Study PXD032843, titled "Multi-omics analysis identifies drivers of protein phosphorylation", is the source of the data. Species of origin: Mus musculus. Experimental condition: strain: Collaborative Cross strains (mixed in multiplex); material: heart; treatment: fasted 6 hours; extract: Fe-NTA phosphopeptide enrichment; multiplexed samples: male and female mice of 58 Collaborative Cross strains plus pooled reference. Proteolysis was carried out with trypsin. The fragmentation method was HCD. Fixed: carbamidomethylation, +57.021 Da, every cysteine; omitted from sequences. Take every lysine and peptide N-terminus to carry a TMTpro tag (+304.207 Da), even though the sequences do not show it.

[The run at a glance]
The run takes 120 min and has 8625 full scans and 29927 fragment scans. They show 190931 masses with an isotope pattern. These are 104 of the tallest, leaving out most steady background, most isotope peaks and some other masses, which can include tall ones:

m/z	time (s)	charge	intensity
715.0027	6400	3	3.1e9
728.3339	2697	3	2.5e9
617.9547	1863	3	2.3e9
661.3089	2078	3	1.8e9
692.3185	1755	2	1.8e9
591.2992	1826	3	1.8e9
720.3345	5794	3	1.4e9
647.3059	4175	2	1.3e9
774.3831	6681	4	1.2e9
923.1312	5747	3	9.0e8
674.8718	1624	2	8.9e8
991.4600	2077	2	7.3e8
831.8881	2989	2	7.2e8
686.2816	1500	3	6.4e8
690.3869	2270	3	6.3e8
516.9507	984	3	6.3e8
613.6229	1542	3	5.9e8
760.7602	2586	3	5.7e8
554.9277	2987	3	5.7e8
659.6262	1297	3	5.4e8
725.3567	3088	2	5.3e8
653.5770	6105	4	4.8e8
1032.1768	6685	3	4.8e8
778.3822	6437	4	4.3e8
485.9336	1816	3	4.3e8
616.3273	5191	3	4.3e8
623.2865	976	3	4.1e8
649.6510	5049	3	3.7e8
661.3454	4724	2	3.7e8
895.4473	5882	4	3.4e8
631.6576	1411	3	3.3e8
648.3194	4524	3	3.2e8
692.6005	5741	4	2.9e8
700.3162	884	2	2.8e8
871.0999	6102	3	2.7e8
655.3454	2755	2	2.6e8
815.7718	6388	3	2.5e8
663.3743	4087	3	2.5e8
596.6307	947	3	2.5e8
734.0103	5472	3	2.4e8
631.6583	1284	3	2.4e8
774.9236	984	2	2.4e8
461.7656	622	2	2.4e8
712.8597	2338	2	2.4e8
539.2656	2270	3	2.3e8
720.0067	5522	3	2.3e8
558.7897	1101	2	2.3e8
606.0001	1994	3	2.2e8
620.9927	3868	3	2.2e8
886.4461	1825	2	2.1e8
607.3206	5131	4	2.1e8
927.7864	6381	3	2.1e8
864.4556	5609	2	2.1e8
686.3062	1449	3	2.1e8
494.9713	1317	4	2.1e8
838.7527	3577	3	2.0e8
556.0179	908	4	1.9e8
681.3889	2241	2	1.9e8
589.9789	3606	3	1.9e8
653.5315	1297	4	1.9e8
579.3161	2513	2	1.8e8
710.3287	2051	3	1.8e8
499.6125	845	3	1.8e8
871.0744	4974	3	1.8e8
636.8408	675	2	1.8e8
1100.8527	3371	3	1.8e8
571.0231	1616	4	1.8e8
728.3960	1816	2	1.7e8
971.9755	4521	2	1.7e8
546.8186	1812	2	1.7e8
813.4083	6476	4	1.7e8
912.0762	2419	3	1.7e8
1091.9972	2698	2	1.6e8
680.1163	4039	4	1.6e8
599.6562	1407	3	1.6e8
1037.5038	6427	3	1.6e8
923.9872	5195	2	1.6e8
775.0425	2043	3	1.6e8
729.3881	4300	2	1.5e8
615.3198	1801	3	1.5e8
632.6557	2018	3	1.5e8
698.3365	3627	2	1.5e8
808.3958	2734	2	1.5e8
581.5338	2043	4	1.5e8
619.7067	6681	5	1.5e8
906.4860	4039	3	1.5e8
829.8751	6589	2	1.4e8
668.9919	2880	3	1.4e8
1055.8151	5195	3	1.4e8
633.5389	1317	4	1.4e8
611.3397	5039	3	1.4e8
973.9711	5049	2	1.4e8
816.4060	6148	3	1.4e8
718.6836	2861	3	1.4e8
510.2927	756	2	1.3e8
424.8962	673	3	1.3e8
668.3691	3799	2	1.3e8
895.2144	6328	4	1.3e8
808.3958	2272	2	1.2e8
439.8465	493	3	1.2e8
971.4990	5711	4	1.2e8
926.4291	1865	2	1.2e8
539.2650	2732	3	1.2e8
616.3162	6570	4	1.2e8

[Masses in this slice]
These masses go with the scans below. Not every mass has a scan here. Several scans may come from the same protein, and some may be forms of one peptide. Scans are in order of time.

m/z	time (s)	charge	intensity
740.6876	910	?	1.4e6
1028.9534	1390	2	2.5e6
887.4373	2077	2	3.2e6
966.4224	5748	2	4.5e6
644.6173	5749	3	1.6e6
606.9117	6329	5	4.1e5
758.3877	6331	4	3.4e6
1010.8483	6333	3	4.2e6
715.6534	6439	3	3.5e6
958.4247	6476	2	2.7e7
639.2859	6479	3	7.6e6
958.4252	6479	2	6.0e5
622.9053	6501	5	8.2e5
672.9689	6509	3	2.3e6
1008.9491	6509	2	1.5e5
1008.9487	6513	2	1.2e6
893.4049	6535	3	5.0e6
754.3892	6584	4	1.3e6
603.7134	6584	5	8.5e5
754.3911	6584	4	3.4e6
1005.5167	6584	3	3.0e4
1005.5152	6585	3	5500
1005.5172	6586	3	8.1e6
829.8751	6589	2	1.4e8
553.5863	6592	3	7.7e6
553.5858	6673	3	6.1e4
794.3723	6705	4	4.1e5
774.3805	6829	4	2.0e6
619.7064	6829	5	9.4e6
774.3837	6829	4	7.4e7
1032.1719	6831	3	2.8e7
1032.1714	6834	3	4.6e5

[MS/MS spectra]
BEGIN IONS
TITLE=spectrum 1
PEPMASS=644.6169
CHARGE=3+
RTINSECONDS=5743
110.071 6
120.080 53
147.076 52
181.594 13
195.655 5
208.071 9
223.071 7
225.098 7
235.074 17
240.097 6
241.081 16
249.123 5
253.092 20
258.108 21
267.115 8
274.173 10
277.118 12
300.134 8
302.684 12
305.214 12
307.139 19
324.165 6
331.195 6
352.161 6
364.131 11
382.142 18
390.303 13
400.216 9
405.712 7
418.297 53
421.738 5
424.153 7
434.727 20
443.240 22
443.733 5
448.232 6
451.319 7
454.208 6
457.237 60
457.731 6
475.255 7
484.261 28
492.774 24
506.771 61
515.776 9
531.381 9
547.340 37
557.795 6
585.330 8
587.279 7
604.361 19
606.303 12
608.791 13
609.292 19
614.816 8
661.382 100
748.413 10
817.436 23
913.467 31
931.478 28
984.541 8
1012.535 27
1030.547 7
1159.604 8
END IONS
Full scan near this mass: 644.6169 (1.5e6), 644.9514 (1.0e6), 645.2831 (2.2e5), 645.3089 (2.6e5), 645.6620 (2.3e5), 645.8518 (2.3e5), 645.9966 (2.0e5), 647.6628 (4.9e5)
Rank 1: IEGGSS[Phospho]NVFSM[Oxidation]FEQ
Certainty: 95%
Annotation: 120.080 = imm F, 147.076 = y1, 258.108 = y2-H2O, 305.214 = cleaved tag, 364.131 = internal FSM[Oxidation]-H2O, 382.142 = internal FSM[Oxidation], 390.303 = a1, 418.297 = b1, 424.153 = internal M[Oxidation]FE, 547.340 = b2, 604.361 = b3, 661.382 = b4, 748.413 = b5, 817.436 = b6-H3PO4, 931.478 = b7-H3PO4, 1030.547 = b8-H3PO4

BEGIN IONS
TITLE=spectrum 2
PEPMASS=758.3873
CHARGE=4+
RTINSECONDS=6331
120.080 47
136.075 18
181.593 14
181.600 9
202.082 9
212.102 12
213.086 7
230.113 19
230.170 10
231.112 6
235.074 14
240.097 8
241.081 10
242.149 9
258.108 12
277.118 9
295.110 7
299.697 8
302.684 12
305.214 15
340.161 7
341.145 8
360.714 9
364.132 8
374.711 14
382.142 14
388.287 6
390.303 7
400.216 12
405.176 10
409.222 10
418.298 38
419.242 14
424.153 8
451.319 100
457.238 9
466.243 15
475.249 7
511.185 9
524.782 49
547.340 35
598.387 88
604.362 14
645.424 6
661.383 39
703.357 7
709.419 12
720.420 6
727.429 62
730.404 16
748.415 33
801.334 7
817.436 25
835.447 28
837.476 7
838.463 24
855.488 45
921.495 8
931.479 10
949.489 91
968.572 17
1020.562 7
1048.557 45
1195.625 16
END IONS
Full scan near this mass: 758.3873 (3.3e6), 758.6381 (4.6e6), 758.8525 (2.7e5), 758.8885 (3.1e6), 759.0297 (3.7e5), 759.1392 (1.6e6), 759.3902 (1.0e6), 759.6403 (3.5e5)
Against scan 1, this peptide measures about 1098.69 Da heavier. The peaks in common include that scan's b1, b2, b3, b4 and b5.
Rank 1: IEGGSSNVFSM[Oxidation]FEQTQIQEFK
Certainty: 99%
Annotation: 120.080 = imm F, 202.082 = internal SN, 212.102 = internal QT-H2O, 230.113 = internal QT, 235.074 = internal SM[Oxidation], 240.097 = internal EQ-H2O, 242.149 = internal QI, 258.108 = internal EQ, 277.118 = internal FE, 295.110 = internal M[Oxidation]F, 299.697 = y2²⁺, 305.214 = cleaved tag, 364.132 = internal FSM[Oxidation]-H2O, 382.142 = internal FSM[Oxidation], 390.303 = a1, 405.176 = internal FEQ, 418.298 = b1, 419.242 = y4-H2O²⁺, 424.153 = internal M[Oxidation]FE, 451.319 = y1, 511.185 = internal SM[Oxidation]FE, 547.340 = b2, 598.387 = y2, 604.362 = b3, 661.383 = b4, 709.419 = y3-H2O, 720.420 = a5, 727.429 = y3, 730.404 = b5-H2O, 748.415 = b5, 817.436 = b6-H2O, 835.447 = b6, 837.476 = y4-H2O, 838.463 = y4-NH3, 855.488 = y4, 921.495 = a7, 931.479 = b7-H2O, 949.489 = b7, 968.572 = y5, 1020.562 = a8, 1048.557 = b8, 1195.625 = b9

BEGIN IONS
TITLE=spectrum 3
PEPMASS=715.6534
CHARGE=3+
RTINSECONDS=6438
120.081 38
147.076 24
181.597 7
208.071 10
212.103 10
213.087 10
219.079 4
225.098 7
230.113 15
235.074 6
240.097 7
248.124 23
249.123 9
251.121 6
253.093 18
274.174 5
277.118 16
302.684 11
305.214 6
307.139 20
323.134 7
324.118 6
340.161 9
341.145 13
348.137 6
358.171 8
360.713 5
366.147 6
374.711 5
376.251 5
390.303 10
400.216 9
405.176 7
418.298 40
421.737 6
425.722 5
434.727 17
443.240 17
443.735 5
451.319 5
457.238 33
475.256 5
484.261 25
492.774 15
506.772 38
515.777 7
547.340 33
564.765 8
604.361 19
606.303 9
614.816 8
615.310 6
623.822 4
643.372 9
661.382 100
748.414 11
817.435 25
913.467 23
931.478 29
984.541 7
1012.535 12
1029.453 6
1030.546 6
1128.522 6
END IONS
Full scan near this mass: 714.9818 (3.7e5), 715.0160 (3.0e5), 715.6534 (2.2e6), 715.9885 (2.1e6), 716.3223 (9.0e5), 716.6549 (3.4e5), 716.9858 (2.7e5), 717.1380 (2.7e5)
Relative to scan 1, the neutral mass is about 213.11 Da heavier. Shared peaks include scan 1's b1, b2, b3, b4, b5 and y1.
Rank 1: IEGGSS[Phospho]NVFSMFEQTQ
Certainty: 98%
Annotation: 120.081 = imm F, 147.076 = y1, 219.079 = internal SM, 230.113 = y2-H2O, 248.124 = y2, 249.123 = internal FE-CO, 277.118 = internal FE, 305.214 = cleaved tag, 348.137 = internal FSM-H2O, 358.171 = y3-H2O, 366.147 = internal FSM, 390.303 = a1, 405.176 = internal FEQ, 418.298 = b1, 547.340 = b2, 604.361 = b3, 643.372 = b4-H2O, 661.382 = b4, 748.414 = b5, 817.435 = b6-H3PO4, 931.478 = b7-H3PO4, 1029.453 = b7, 1030.546 = b8-H3PO4, 1128.522 = b8

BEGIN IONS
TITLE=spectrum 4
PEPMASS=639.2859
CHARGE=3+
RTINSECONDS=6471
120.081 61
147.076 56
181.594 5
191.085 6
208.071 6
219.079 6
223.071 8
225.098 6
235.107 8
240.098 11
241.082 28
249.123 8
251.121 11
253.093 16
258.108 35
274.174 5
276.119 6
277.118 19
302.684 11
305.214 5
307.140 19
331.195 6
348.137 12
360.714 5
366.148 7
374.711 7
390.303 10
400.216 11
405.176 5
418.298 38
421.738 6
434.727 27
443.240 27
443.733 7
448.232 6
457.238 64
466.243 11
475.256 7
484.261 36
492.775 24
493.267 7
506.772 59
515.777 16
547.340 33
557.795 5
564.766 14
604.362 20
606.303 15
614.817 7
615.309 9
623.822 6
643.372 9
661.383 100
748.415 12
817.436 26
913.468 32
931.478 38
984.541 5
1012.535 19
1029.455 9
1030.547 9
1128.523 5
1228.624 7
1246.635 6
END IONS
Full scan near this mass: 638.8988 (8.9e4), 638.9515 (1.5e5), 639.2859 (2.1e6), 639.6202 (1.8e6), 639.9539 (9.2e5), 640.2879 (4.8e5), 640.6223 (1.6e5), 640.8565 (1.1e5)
Against scan 1, the neutral mass is about 15.99 Da lighter. Shared peaks include that scan's b1, b2, b3, b4, b5 and y1.
Rank 1: IEGGSS[Phospho]NVFSMFEQ
Certainty: 98%
Annotation: 120.081 = imm F, 147.076 = y1, 191.085 = internal SM-CO, 219.079 = internal SM, 235.107 = internal FS, 249.123 = internal FE-CO, 258.108 = y2-H2O, 276.119 = y2, 277.118 = internal FE, 305.214 = cleaved tag, 348.137 = internal FSM-H2O, 366.148 = internal FSM, 390.303 = a1, 405.176 = y3-H2O, 418.298 = b1, 547.340 = b2, 604.362 = b3, 643.372 = b4-H2O, 661.383 = b4, 748.415 = b5, 817.436 = b6-H3PO4, 931.478 = b7-H3PO4, 1029.455 = b7, 1030.547 = b8-H3PO4, 1128.523 = b8

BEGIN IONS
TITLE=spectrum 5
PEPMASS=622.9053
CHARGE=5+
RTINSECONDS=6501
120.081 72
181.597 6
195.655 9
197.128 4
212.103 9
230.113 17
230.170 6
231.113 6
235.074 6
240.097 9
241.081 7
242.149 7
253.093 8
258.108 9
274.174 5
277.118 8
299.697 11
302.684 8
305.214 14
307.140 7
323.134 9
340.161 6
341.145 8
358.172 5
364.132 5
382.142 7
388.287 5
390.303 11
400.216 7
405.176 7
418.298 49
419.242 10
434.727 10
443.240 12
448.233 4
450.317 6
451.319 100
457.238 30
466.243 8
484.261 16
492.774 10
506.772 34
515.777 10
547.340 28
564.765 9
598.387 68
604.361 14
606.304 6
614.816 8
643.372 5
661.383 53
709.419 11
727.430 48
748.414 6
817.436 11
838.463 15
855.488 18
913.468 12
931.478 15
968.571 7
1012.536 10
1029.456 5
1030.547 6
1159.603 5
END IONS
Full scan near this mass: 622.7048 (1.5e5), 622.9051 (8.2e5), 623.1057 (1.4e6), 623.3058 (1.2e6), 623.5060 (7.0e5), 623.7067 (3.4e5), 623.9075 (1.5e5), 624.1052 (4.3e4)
Relative to scan 2, the neutral mass is about 79.97 Da heavier. Recurring here: that scan's b4, b5, y1, y2, y2²⁺, y3, y4 and y5. Moved by the same mass: that scan's b7 to 1029.456.
Rank 1: IEGGSS[Phospho]NVFSM[Oxidation]FEQTQIQEFK
Certainty: 90%
Competing matches: IEGGS[Phospho]SNVFSM[Oxidation]FEQTQIQEFK (5%)
Positional isomers that this scan does not fully resolve.
Annotation for the first candidate: 120.081 = imm F, 212.103 = internal QT-H2O, 230.113 = internal QT, 235.074 = internal SM[Oxidation], 240.097 = internal EQ-H2O, 242.149 = internal QI, 258.108 = internal EQ, 277.118 = internal FE, 299.697 = y2²⁺, 305.214 = cleaved tag, 340.161 = internal QTQ-H2O, 358.172 = internal QTQ, 364.132 = internal FSM[Oxidation]-H2O, 382.142 = internal FSM[Oxidation], 390.303 = a1, 405.176 = internal FEQ, 418.298 = b1, 419.242 = y4-H2O²⁺, 451.319 = y1, 547.340 = b2, 598.387 = y2, 604.361 = b3, 643.372 = b4-H2O, 661.383 = b4, 709.419 = y3-H2O, 727.430 = y3, 748.414 = b5, 817.436 = b6-H3PO4, 838.463 = y4-NH3, 855.488 = y4, 931.478 = b7-H3PO4, 968.571 = y5, 1029.456 = b7, 1030.547 = b8-H3PO4

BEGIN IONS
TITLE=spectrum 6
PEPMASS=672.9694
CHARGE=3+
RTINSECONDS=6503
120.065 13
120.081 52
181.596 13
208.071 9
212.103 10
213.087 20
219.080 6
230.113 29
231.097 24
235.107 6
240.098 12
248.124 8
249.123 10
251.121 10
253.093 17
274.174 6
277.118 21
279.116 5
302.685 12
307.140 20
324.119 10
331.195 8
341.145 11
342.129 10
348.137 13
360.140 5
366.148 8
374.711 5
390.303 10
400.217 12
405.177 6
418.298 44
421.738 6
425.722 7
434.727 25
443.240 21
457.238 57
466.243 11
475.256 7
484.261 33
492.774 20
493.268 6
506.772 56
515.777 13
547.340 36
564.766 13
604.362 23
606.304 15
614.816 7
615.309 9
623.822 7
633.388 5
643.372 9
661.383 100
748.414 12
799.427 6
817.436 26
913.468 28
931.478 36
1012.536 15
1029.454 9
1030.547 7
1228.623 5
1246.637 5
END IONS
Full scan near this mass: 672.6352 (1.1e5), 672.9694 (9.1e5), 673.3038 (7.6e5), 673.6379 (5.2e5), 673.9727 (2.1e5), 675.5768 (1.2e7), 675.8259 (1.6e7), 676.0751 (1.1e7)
Relative to scan 4, this peptide measures about 101.05 Da heavier. Shared peaks include scan 4's b1, b2, b3, b4, b5 and b7. Moved by the same mass: that scan's y1 to 248.124 (y2 here).
Rank 1: IEGGSS[Phospho]NVFSMFEQT
Certainty: 98%
Annotation: 120.065 = y1, 120.081 = imm F, 219.080 = internal SM, 230.113 = y2-H2O, 231.097 = y2-NH3, 235.107 = internal FS, 248.124 = y2, 249.123 = internal FE-CO, 251.121 = internal MF-CO, 277.118 = internal FE, 279.116 = internal MF, 348.137 = internal FSM-H2O, 360.140 = y3-NH3, 366.148 = internal FSM, 390.303 = a1, 405.177 = internal FEQ, 418.298 = b1, 547.340 = b2, 604.362 = b3, 633.388 = a4, 643.372 = b4-H2O, 661.383 = b4, 748.414 = b5, 817.436 = b6-H3PO4, 931.478 = b7-H3PO4, 1029.454 = b7, 1030.547 = b8-H3PO4

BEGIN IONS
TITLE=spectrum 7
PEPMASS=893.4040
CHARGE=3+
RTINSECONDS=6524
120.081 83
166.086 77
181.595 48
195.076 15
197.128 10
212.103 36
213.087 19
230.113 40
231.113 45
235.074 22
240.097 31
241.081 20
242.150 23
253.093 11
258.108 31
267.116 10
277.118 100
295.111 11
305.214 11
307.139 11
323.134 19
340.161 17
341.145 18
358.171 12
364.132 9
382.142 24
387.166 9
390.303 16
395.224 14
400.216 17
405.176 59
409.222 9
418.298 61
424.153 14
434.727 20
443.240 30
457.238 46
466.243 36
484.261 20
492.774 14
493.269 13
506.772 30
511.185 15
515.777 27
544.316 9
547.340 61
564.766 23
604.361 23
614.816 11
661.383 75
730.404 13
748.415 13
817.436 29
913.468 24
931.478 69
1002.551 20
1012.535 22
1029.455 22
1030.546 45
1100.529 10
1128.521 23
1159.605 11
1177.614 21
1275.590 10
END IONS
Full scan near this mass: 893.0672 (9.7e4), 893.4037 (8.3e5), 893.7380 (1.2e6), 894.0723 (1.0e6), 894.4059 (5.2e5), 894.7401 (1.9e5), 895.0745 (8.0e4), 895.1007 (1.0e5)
Against scan 5, the neutral mass is about 432.30 Da lighter. Recurring here: that scan's b1, b2, b3, b4, b5 and b7. Moved by the same mass: that scan's y2 to 166.086 (y1 here).
Rank 1: IEGGSS[Phospho]NVFSM[Oxidation]FEQTQIQEF
Certainty: 95%
Annotation: 120.081 = imm F, 166.086 = y1, 212.103 = internal QT-H2O, 230.113 = internal QT, 235.074 = internal SM[Oxidation], 240.097 = internal EQ-H2O, 242.150 = internal QI, 258.108 = internal EQ, 267.116 = internal M[Oxidation]F-CO, 277.118 = y2-H2O, 295.111 = internal M[Oxidation]F, 305.214 = cleaved tag, 340.161 = internal QTQ-H2O, 358.171 = internal QTQ, 364.132 = internal FSM[Oxidation]-H2O, 382.142 = internal FSM[Oxidation], 390.303 = a1, 405.176 = y3-H2O, 418.298 = b1, 424.153 = internal M[Oxidation]FE, 511.185 = internal SM[Oxidation]FE, 547.340 = b2, 604.361 = b3, 661.383 = b4, 730.404 = b5-H2O, 748.415 = b5, 817.436 = b6-H3PO4, 931.478 = b7-H3PO4, 1029.455 = b7, 1030.546 = b8-H3PO4, 1100.529 = a8, 1128.521 = b8, 1177.614 = b9-H3PO4, 1275.590 = b9

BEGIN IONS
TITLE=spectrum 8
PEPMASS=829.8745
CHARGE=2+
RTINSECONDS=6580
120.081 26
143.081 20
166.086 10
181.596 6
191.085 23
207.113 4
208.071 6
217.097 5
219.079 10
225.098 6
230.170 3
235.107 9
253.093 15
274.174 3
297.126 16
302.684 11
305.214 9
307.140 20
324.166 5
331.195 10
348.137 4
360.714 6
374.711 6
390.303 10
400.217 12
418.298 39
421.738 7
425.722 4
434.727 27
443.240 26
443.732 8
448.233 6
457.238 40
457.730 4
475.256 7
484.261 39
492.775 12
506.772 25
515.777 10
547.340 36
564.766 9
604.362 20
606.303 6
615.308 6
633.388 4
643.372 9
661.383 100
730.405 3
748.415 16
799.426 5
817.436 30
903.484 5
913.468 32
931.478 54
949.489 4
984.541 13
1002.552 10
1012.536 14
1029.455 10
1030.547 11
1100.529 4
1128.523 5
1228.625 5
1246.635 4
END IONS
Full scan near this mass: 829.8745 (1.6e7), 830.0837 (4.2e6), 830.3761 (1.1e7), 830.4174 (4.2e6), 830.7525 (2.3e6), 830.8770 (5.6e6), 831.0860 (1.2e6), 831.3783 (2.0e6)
Compared with scan 4, this peptide measures about 257.10 Da lighter. Shared peaks include scan 4's b1, b2, b3, b4, b5, b7 and b8.
Rank 1: IEGGSS[Phospho]NVFSMF
Certainty: 98%
Annotation: 120.081 = imm F, 166.086 = y1, 191.085 = internal SM-CO, 207.113 = internal FS-CO, 217.097 = internal FS-H2O, 219.079 = internal SM, 235.107 = internal FS, 297.126 = y2, 305.214 = cleaved tag, 390.303 = a1, 418.298 = b1, 547.340 = b2, 604.362 = b3, 633.388 = a4, 643.372 = b4-H2O, 661.383 = b4, 730.405 = b5-H2O, 748.415 = b5, 817.436 = b6-H3PO4, 931.478 = b7-H3PO4, 1029.455 = b7, 1030.547 = b8-H3PO4, 1100.529 = a8, 1128.523 = b8

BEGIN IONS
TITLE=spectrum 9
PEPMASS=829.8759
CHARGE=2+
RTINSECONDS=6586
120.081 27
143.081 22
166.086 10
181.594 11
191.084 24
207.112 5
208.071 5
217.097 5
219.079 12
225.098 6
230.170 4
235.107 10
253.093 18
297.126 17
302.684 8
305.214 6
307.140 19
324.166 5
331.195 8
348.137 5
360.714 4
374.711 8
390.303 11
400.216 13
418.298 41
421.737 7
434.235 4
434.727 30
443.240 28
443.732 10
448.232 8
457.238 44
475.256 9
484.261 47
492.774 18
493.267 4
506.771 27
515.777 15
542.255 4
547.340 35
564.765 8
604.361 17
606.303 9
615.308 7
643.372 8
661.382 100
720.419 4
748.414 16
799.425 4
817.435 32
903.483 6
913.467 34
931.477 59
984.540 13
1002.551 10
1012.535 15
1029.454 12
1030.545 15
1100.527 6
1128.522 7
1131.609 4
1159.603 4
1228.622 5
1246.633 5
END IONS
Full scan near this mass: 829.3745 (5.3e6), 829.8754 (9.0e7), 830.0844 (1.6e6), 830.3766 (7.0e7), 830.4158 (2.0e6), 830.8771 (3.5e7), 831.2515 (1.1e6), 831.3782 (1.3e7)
Same precursor as scan 8 and at about the same time. Recurring here: that scan's b2, b3, b4, b5, b7, b8, y1 and y2.
Rank 1: IEGGSS[Phospho]NVFSMF
Certainty: 98%
Annotation: 120.081 = imm F, 166.086 = y1, 191.084 = internal SM-CO, 207.112 = internal FS-CO, 217.097 = internal FS-H2O, 219.079 = internal SM, 235.107 = internal FS, 297.126 = y2, 305.214 = cleaved tag, 390.303 = a1, 418.298 = b1, 547.340 = b2, 604.361 = b3, 643.372 = b4-H2O, 661.382 = b4, 720.419 = a5, 748.414 = b5, 817.435 = b6-H3PO4, 931.477 = b7-H3PO4, 1029.454 = b7, 1030.545 = b8-H3PO4, 1100.527 = a8, 1128.522 = b8

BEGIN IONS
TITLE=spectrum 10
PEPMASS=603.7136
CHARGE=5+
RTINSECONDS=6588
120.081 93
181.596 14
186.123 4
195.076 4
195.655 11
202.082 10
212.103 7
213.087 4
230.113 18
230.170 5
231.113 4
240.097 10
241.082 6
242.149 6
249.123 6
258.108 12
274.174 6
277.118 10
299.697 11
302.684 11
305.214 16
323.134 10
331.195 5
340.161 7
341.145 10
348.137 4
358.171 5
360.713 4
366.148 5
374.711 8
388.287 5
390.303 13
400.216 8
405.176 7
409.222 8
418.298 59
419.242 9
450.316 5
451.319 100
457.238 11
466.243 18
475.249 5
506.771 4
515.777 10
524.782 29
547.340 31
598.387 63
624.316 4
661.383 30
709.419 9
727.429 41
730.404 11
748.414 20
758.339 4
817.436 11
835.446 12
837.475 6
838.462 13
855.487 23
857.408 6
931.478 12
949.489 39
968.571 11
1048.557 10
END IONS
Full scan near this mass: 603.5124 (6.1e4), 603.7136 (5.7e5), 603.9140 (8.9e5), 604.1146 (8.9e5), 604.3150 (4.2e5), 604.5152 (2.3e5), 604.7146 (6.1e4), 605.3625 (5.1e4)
Relative to scan 2, the neutral mass is about 15.99 Da lighter. Shared peaks include scan 2's b7, b8, y1, y2, y2²⁺, y3, y4 and y5.
Rank 1: IEGGSSNVFSMFEQTQIQEFK
Certainty: 99%
Annotation: 120.081 = imm F, 202.082 = internal SN, 212.103 = internal QT-H2O, 230.113 = internal QT, 240.097 = internal EQ-H2O, 242.149 = internal QI, 249.123 = internal FE-CO, 258.108 = internal EQ, 277.118 = internal FE, 299.697 = y2²⁺, 305.214 = cleaved tag, 340.161 = internal QTQ-H2O, 348.137 = internal FSM-H2O, 358.171 = internal QTQ, 366.148 = internal FSM, 390.303 = a1, 405.176 = internal FEQ, 418.298 = b1, 419.242 = y4-H2O²⁺, 451.319 = y1, 547.340 = b2, 598.387 = y2, 661.383 = b4, 709.419 = y3-H2O, 727.429 = y3, 730.404 = b5-H2O, 748.414 = b5, 817.436 = b6-H2O, 835.446 = b6, 837.475 = y4-H2O, 838.462 = y4-NH3, 855.487 = y4, 931.478 = b7-H2O, 949.489 = b7, 968.571 = y5, 1048.557 = b8

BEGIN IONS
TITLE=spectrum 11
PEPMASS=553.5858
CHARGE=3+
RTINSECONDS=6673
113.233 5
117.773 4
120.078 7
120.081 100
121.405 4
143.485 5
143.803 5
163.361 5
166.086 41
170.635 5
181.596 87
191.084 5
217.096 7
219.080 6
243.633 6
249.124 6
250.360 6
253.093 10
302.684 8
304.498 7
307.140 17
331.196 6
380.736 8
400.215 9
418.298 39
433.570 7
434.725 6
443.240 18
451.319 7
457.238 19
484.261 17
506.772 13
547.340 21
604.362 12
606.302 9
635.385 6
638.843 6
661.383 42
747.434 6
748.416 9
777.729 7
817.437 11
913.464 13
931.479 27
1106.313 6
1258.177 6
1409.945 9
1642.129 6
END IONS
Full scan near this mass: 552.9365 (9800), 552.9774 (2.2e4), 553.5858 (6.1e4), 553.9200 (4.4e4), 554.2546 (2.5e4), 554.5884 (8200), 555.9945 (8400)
The same neutral mass as scan 8, in a different charge state, but 2 min later. The peaks in common include scan 8's b1, b2, b3, b4, b5 and y1.
Rank 1: IEGGSS[Phospho]NVFSMF
Certainty: 75%
Competing matches: IEGGSSNVFS[Phospho]MF (25%)
Positional isomers that this scan does not fully resolve.
Annotation for the first candidate: 120.081 = imm F, 166.086 = y1, 191.084 = internal SM-CO, 219.080 = internal SM, 418.298 = b1, 547.340 = b2, 604.362 = b3, 661.383 = b4, 748.416 = b5, 817.437 = b6-H3PO4, 931.479 = b7-H3PO4

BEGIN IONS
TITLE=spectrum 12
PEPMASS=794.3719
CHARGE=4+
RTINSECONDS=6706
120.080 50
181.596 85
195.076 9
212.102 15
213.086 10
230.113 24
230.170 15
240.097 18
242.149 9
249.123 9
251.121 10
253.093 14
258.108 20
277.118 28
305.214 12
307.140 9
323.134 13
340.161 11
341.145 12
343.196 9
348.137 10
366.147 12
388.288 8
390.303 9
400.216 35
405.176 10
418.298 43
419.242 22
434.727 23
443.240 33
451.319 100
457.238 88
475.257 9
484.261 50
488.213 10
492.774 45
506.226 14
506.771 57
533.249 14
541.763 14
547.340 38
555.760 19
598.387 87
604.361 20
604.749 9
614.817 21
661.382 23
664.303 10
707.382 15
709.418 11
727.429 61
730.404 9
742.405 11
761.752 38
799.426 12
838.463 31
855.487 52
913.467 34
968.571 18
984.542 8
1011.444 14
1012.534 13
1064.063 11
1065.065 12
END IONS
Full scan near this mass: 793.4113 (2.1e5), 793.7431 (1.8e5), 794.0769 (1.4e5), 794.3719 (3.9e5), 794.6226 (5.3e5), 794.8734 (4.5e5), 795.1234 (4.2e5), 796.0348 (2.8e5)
Compared with scan 5, this peptide measures about 63.97 Da heavier. Shared peaks include scan 5's b2, b3, b4, y1, y2, y3, y4 and y5.
Rank 1: IEGGS[Phospho]S[Phospho]NVFSMFEQTQIQEFK
Certainty: 99%
Annotation: 120.080 = imm F, 305.214 = cleaved tag, 343.196 = internal TQI, 348.137 = internal FSM-H2O, 366.147 = internal FSM, 390.303 = a1, 405.176 = internal FEQ, 418.298 = b1, 419.242 = y4-H2O²⁺, 451.319 = y1, 506.226 = internal FEQT, 547.340 = b2, 598.387 = y2, 604.361 = b3, 661.382 = b4, 709.418 = y3-H2O, 727.429 = y3, 730.404 = b5-H3PO4, 838.463 = y4-NH3, 855.487 = y4, 968.571 = y5, 1011.444 = b7-H3PO4

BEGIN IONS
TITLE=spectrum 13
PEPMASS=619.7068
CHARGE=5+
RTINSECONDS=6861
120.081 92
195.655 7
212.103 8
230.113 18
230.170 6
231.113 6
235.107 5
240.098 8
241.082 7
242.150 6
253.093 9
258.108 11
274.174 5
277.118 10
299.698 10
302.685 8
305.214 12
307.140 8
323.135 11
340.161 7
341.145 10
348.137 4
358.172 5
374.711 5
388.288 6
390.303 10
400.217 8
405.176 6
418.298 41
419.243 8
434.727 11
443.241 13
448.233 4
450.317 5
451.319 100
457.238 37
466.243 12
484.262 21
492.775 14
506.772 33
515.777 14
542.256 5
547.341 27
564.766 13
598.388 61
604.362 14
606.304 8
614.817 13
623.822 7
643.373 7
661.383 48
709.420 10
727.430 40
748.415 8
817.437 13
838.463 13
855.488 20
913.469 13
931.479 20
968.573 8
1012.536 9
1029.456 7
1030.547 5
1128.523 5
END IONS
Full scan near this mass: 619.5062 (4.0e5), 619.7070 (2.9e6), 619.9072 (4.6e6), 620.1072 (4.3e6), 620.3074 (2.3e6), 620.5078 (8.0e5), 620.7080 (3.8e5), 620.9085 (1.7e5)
Against scan 12, the neutral mass is about 79.96 Da lighter. Recurring here: scan 12's b2, b3, b4, y1, y2, y3, y4 and y5.
Rank 1: IEGGSS[Phospho]NVFSMFEQTQIQEFK
Certainty: 98%
Annotation: 120.081 = imm F, 212.103 = internal QT-H2O, 230.113 = internal QT, 235.107 = internal FS, 240.098 = internal EQ-H2O, 242.150 = internal QI, 258.108 = internal EQ, 277.118 = internal FE, 299.698 = y2²⁺, 305.214 = cleaved tag, 340.161 = internal QTQ-H2O, 358.172 = internal QTQ, 390.303 = a1, 405.176 = internal FEQ, 418.298 = b1, 419.243 = y4-H2O²⁺, 451.319 = y1, 547.341 = b2, 598.388 = y2, 604.362 = b3, 643.373 = b4-H2O, 661.383 = b4, 709.420 = y3-H2O, 727.430 = y3, 748.415 = b5, 817.437 = b6-H3PO4, 838.463 = y4-NH3, 855.488 = y4, 931.479 = b7-H3PO4, 968.573 = y5, 1029.456 = b7, 1030.547 = b8-H3PO4, 1128.523 = b8

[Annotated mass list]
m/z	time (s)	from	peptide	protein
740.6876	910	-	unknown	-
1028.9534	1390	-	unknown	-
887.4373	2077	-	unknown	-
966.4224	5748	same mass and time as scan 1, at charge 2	IEGGSS[Phospho]NVFSM[Oxidation]FEQ	Myl2
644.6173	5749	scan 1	IEGGSS[Phospho]NVFSM[Oxidation]FEQ	Myl2
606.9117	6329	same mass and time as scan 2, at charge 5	IEGGSSNVFSM[Oxidation]FEQTQIQEFK	Myl2
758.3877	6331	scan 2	IEGGSSNVFSM[Oxidation]FEQTQIQEFK	Myl2
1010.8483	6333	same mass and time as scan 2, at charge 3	IEGGSSNVFSM[Oxidation]FEQTQIQEFK	Myl2
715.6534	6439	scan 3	IEGGSS[Phospho]NVFSMFEQTQ	Myl2
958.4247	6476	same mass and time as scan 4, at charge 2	IEGGSS[Phospho]NVFSMFEQ	Myl2
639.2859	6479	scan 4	IEGGSS[Phospho]NVFSMFEQ	Myl2
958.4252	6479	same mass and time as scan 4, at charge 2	IEGGSS[Phospho]NVFSMFEQ	Myl2
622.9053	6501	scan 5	IEGGSS[Phospho]NVFSM[Oxidation]FEQTQIQEFK (site uncertain)	Myl2
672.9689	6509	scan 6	IEGGSS[Phospho]NVFSMFEQT	Myl2
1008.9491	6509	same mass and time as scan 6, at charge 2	IEGGSS[Phospho]NVFSMFEQT	Myl2
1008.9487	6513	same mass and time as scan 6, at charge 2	IEGGSS[Phospho]NVFSMFEQT	Myl2
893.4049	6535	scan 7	IEGGSS[Phospho]NVFSM[Oxidation]FEQTQIQEF	Myl2
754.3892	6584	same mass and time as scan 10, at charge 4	IEGGSSNVFSMFEQTQIQEFK	Myl2
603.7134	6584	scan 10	IEGGSSNVFSMFEQTQIQEFK	Myl2
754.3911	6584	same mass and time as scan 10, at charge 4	IEGGSSNVFSMFEQTQIQEFK	Myl2
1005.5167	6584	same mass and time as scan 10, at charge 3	IEGGSSNVFSMFEQTQIQEFK	Myl2
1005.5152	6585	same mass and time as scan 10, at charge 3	IEGGSSNVFSMFEQTQIQEFK	Myl2
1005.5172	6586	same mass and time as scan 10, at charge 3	IEGGSSNVFSMFEQTQIQEFK	Myl2
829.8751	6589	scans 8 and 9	IEGGSS[Phospho]NVFSMF	Myl2
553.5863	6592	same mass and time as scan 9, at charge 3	IEGGSS[Phospho]NVFSMF	Myl2
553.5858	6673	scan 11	IEGGSS[Phospho]NVFSMF (site uncertain)	Myl2
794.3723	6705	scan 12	IEGGS[Phospho]S[Phospho]NVFSMFEQTQIQEFK	Myl2
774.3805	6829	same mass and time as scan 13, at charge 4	IEGGSS[Phospho]NVFSMFEQTQIQEFK	Myl2
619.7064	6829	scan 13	IEGGSS[Phospho]NVFSMFEQTQIQEFK	Myl2
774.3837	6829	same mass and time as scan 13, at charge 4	IEGGSS[Phospho]NVFSMFEQTQIQEFK	Myl2
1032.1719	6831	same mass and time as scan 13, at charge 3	IEGGSS[Phospho]NVFSMFEQTQIQEFK	Myl2
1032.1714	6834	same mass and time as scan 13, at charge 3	IEGGSS[Phospho]NVFSMFEQTQIQEFK	Myl2

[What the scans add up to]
- Scans 1, 2, 3, 4, 5, 6, 7, 8, 9, 10, 11, 12 and 13: 6 peptides of Myosin regulatory light chain 2, ventricular/cardiac muscle isoform (Myl2, P51667). These scans cover residues 10-30 of its 166 residues.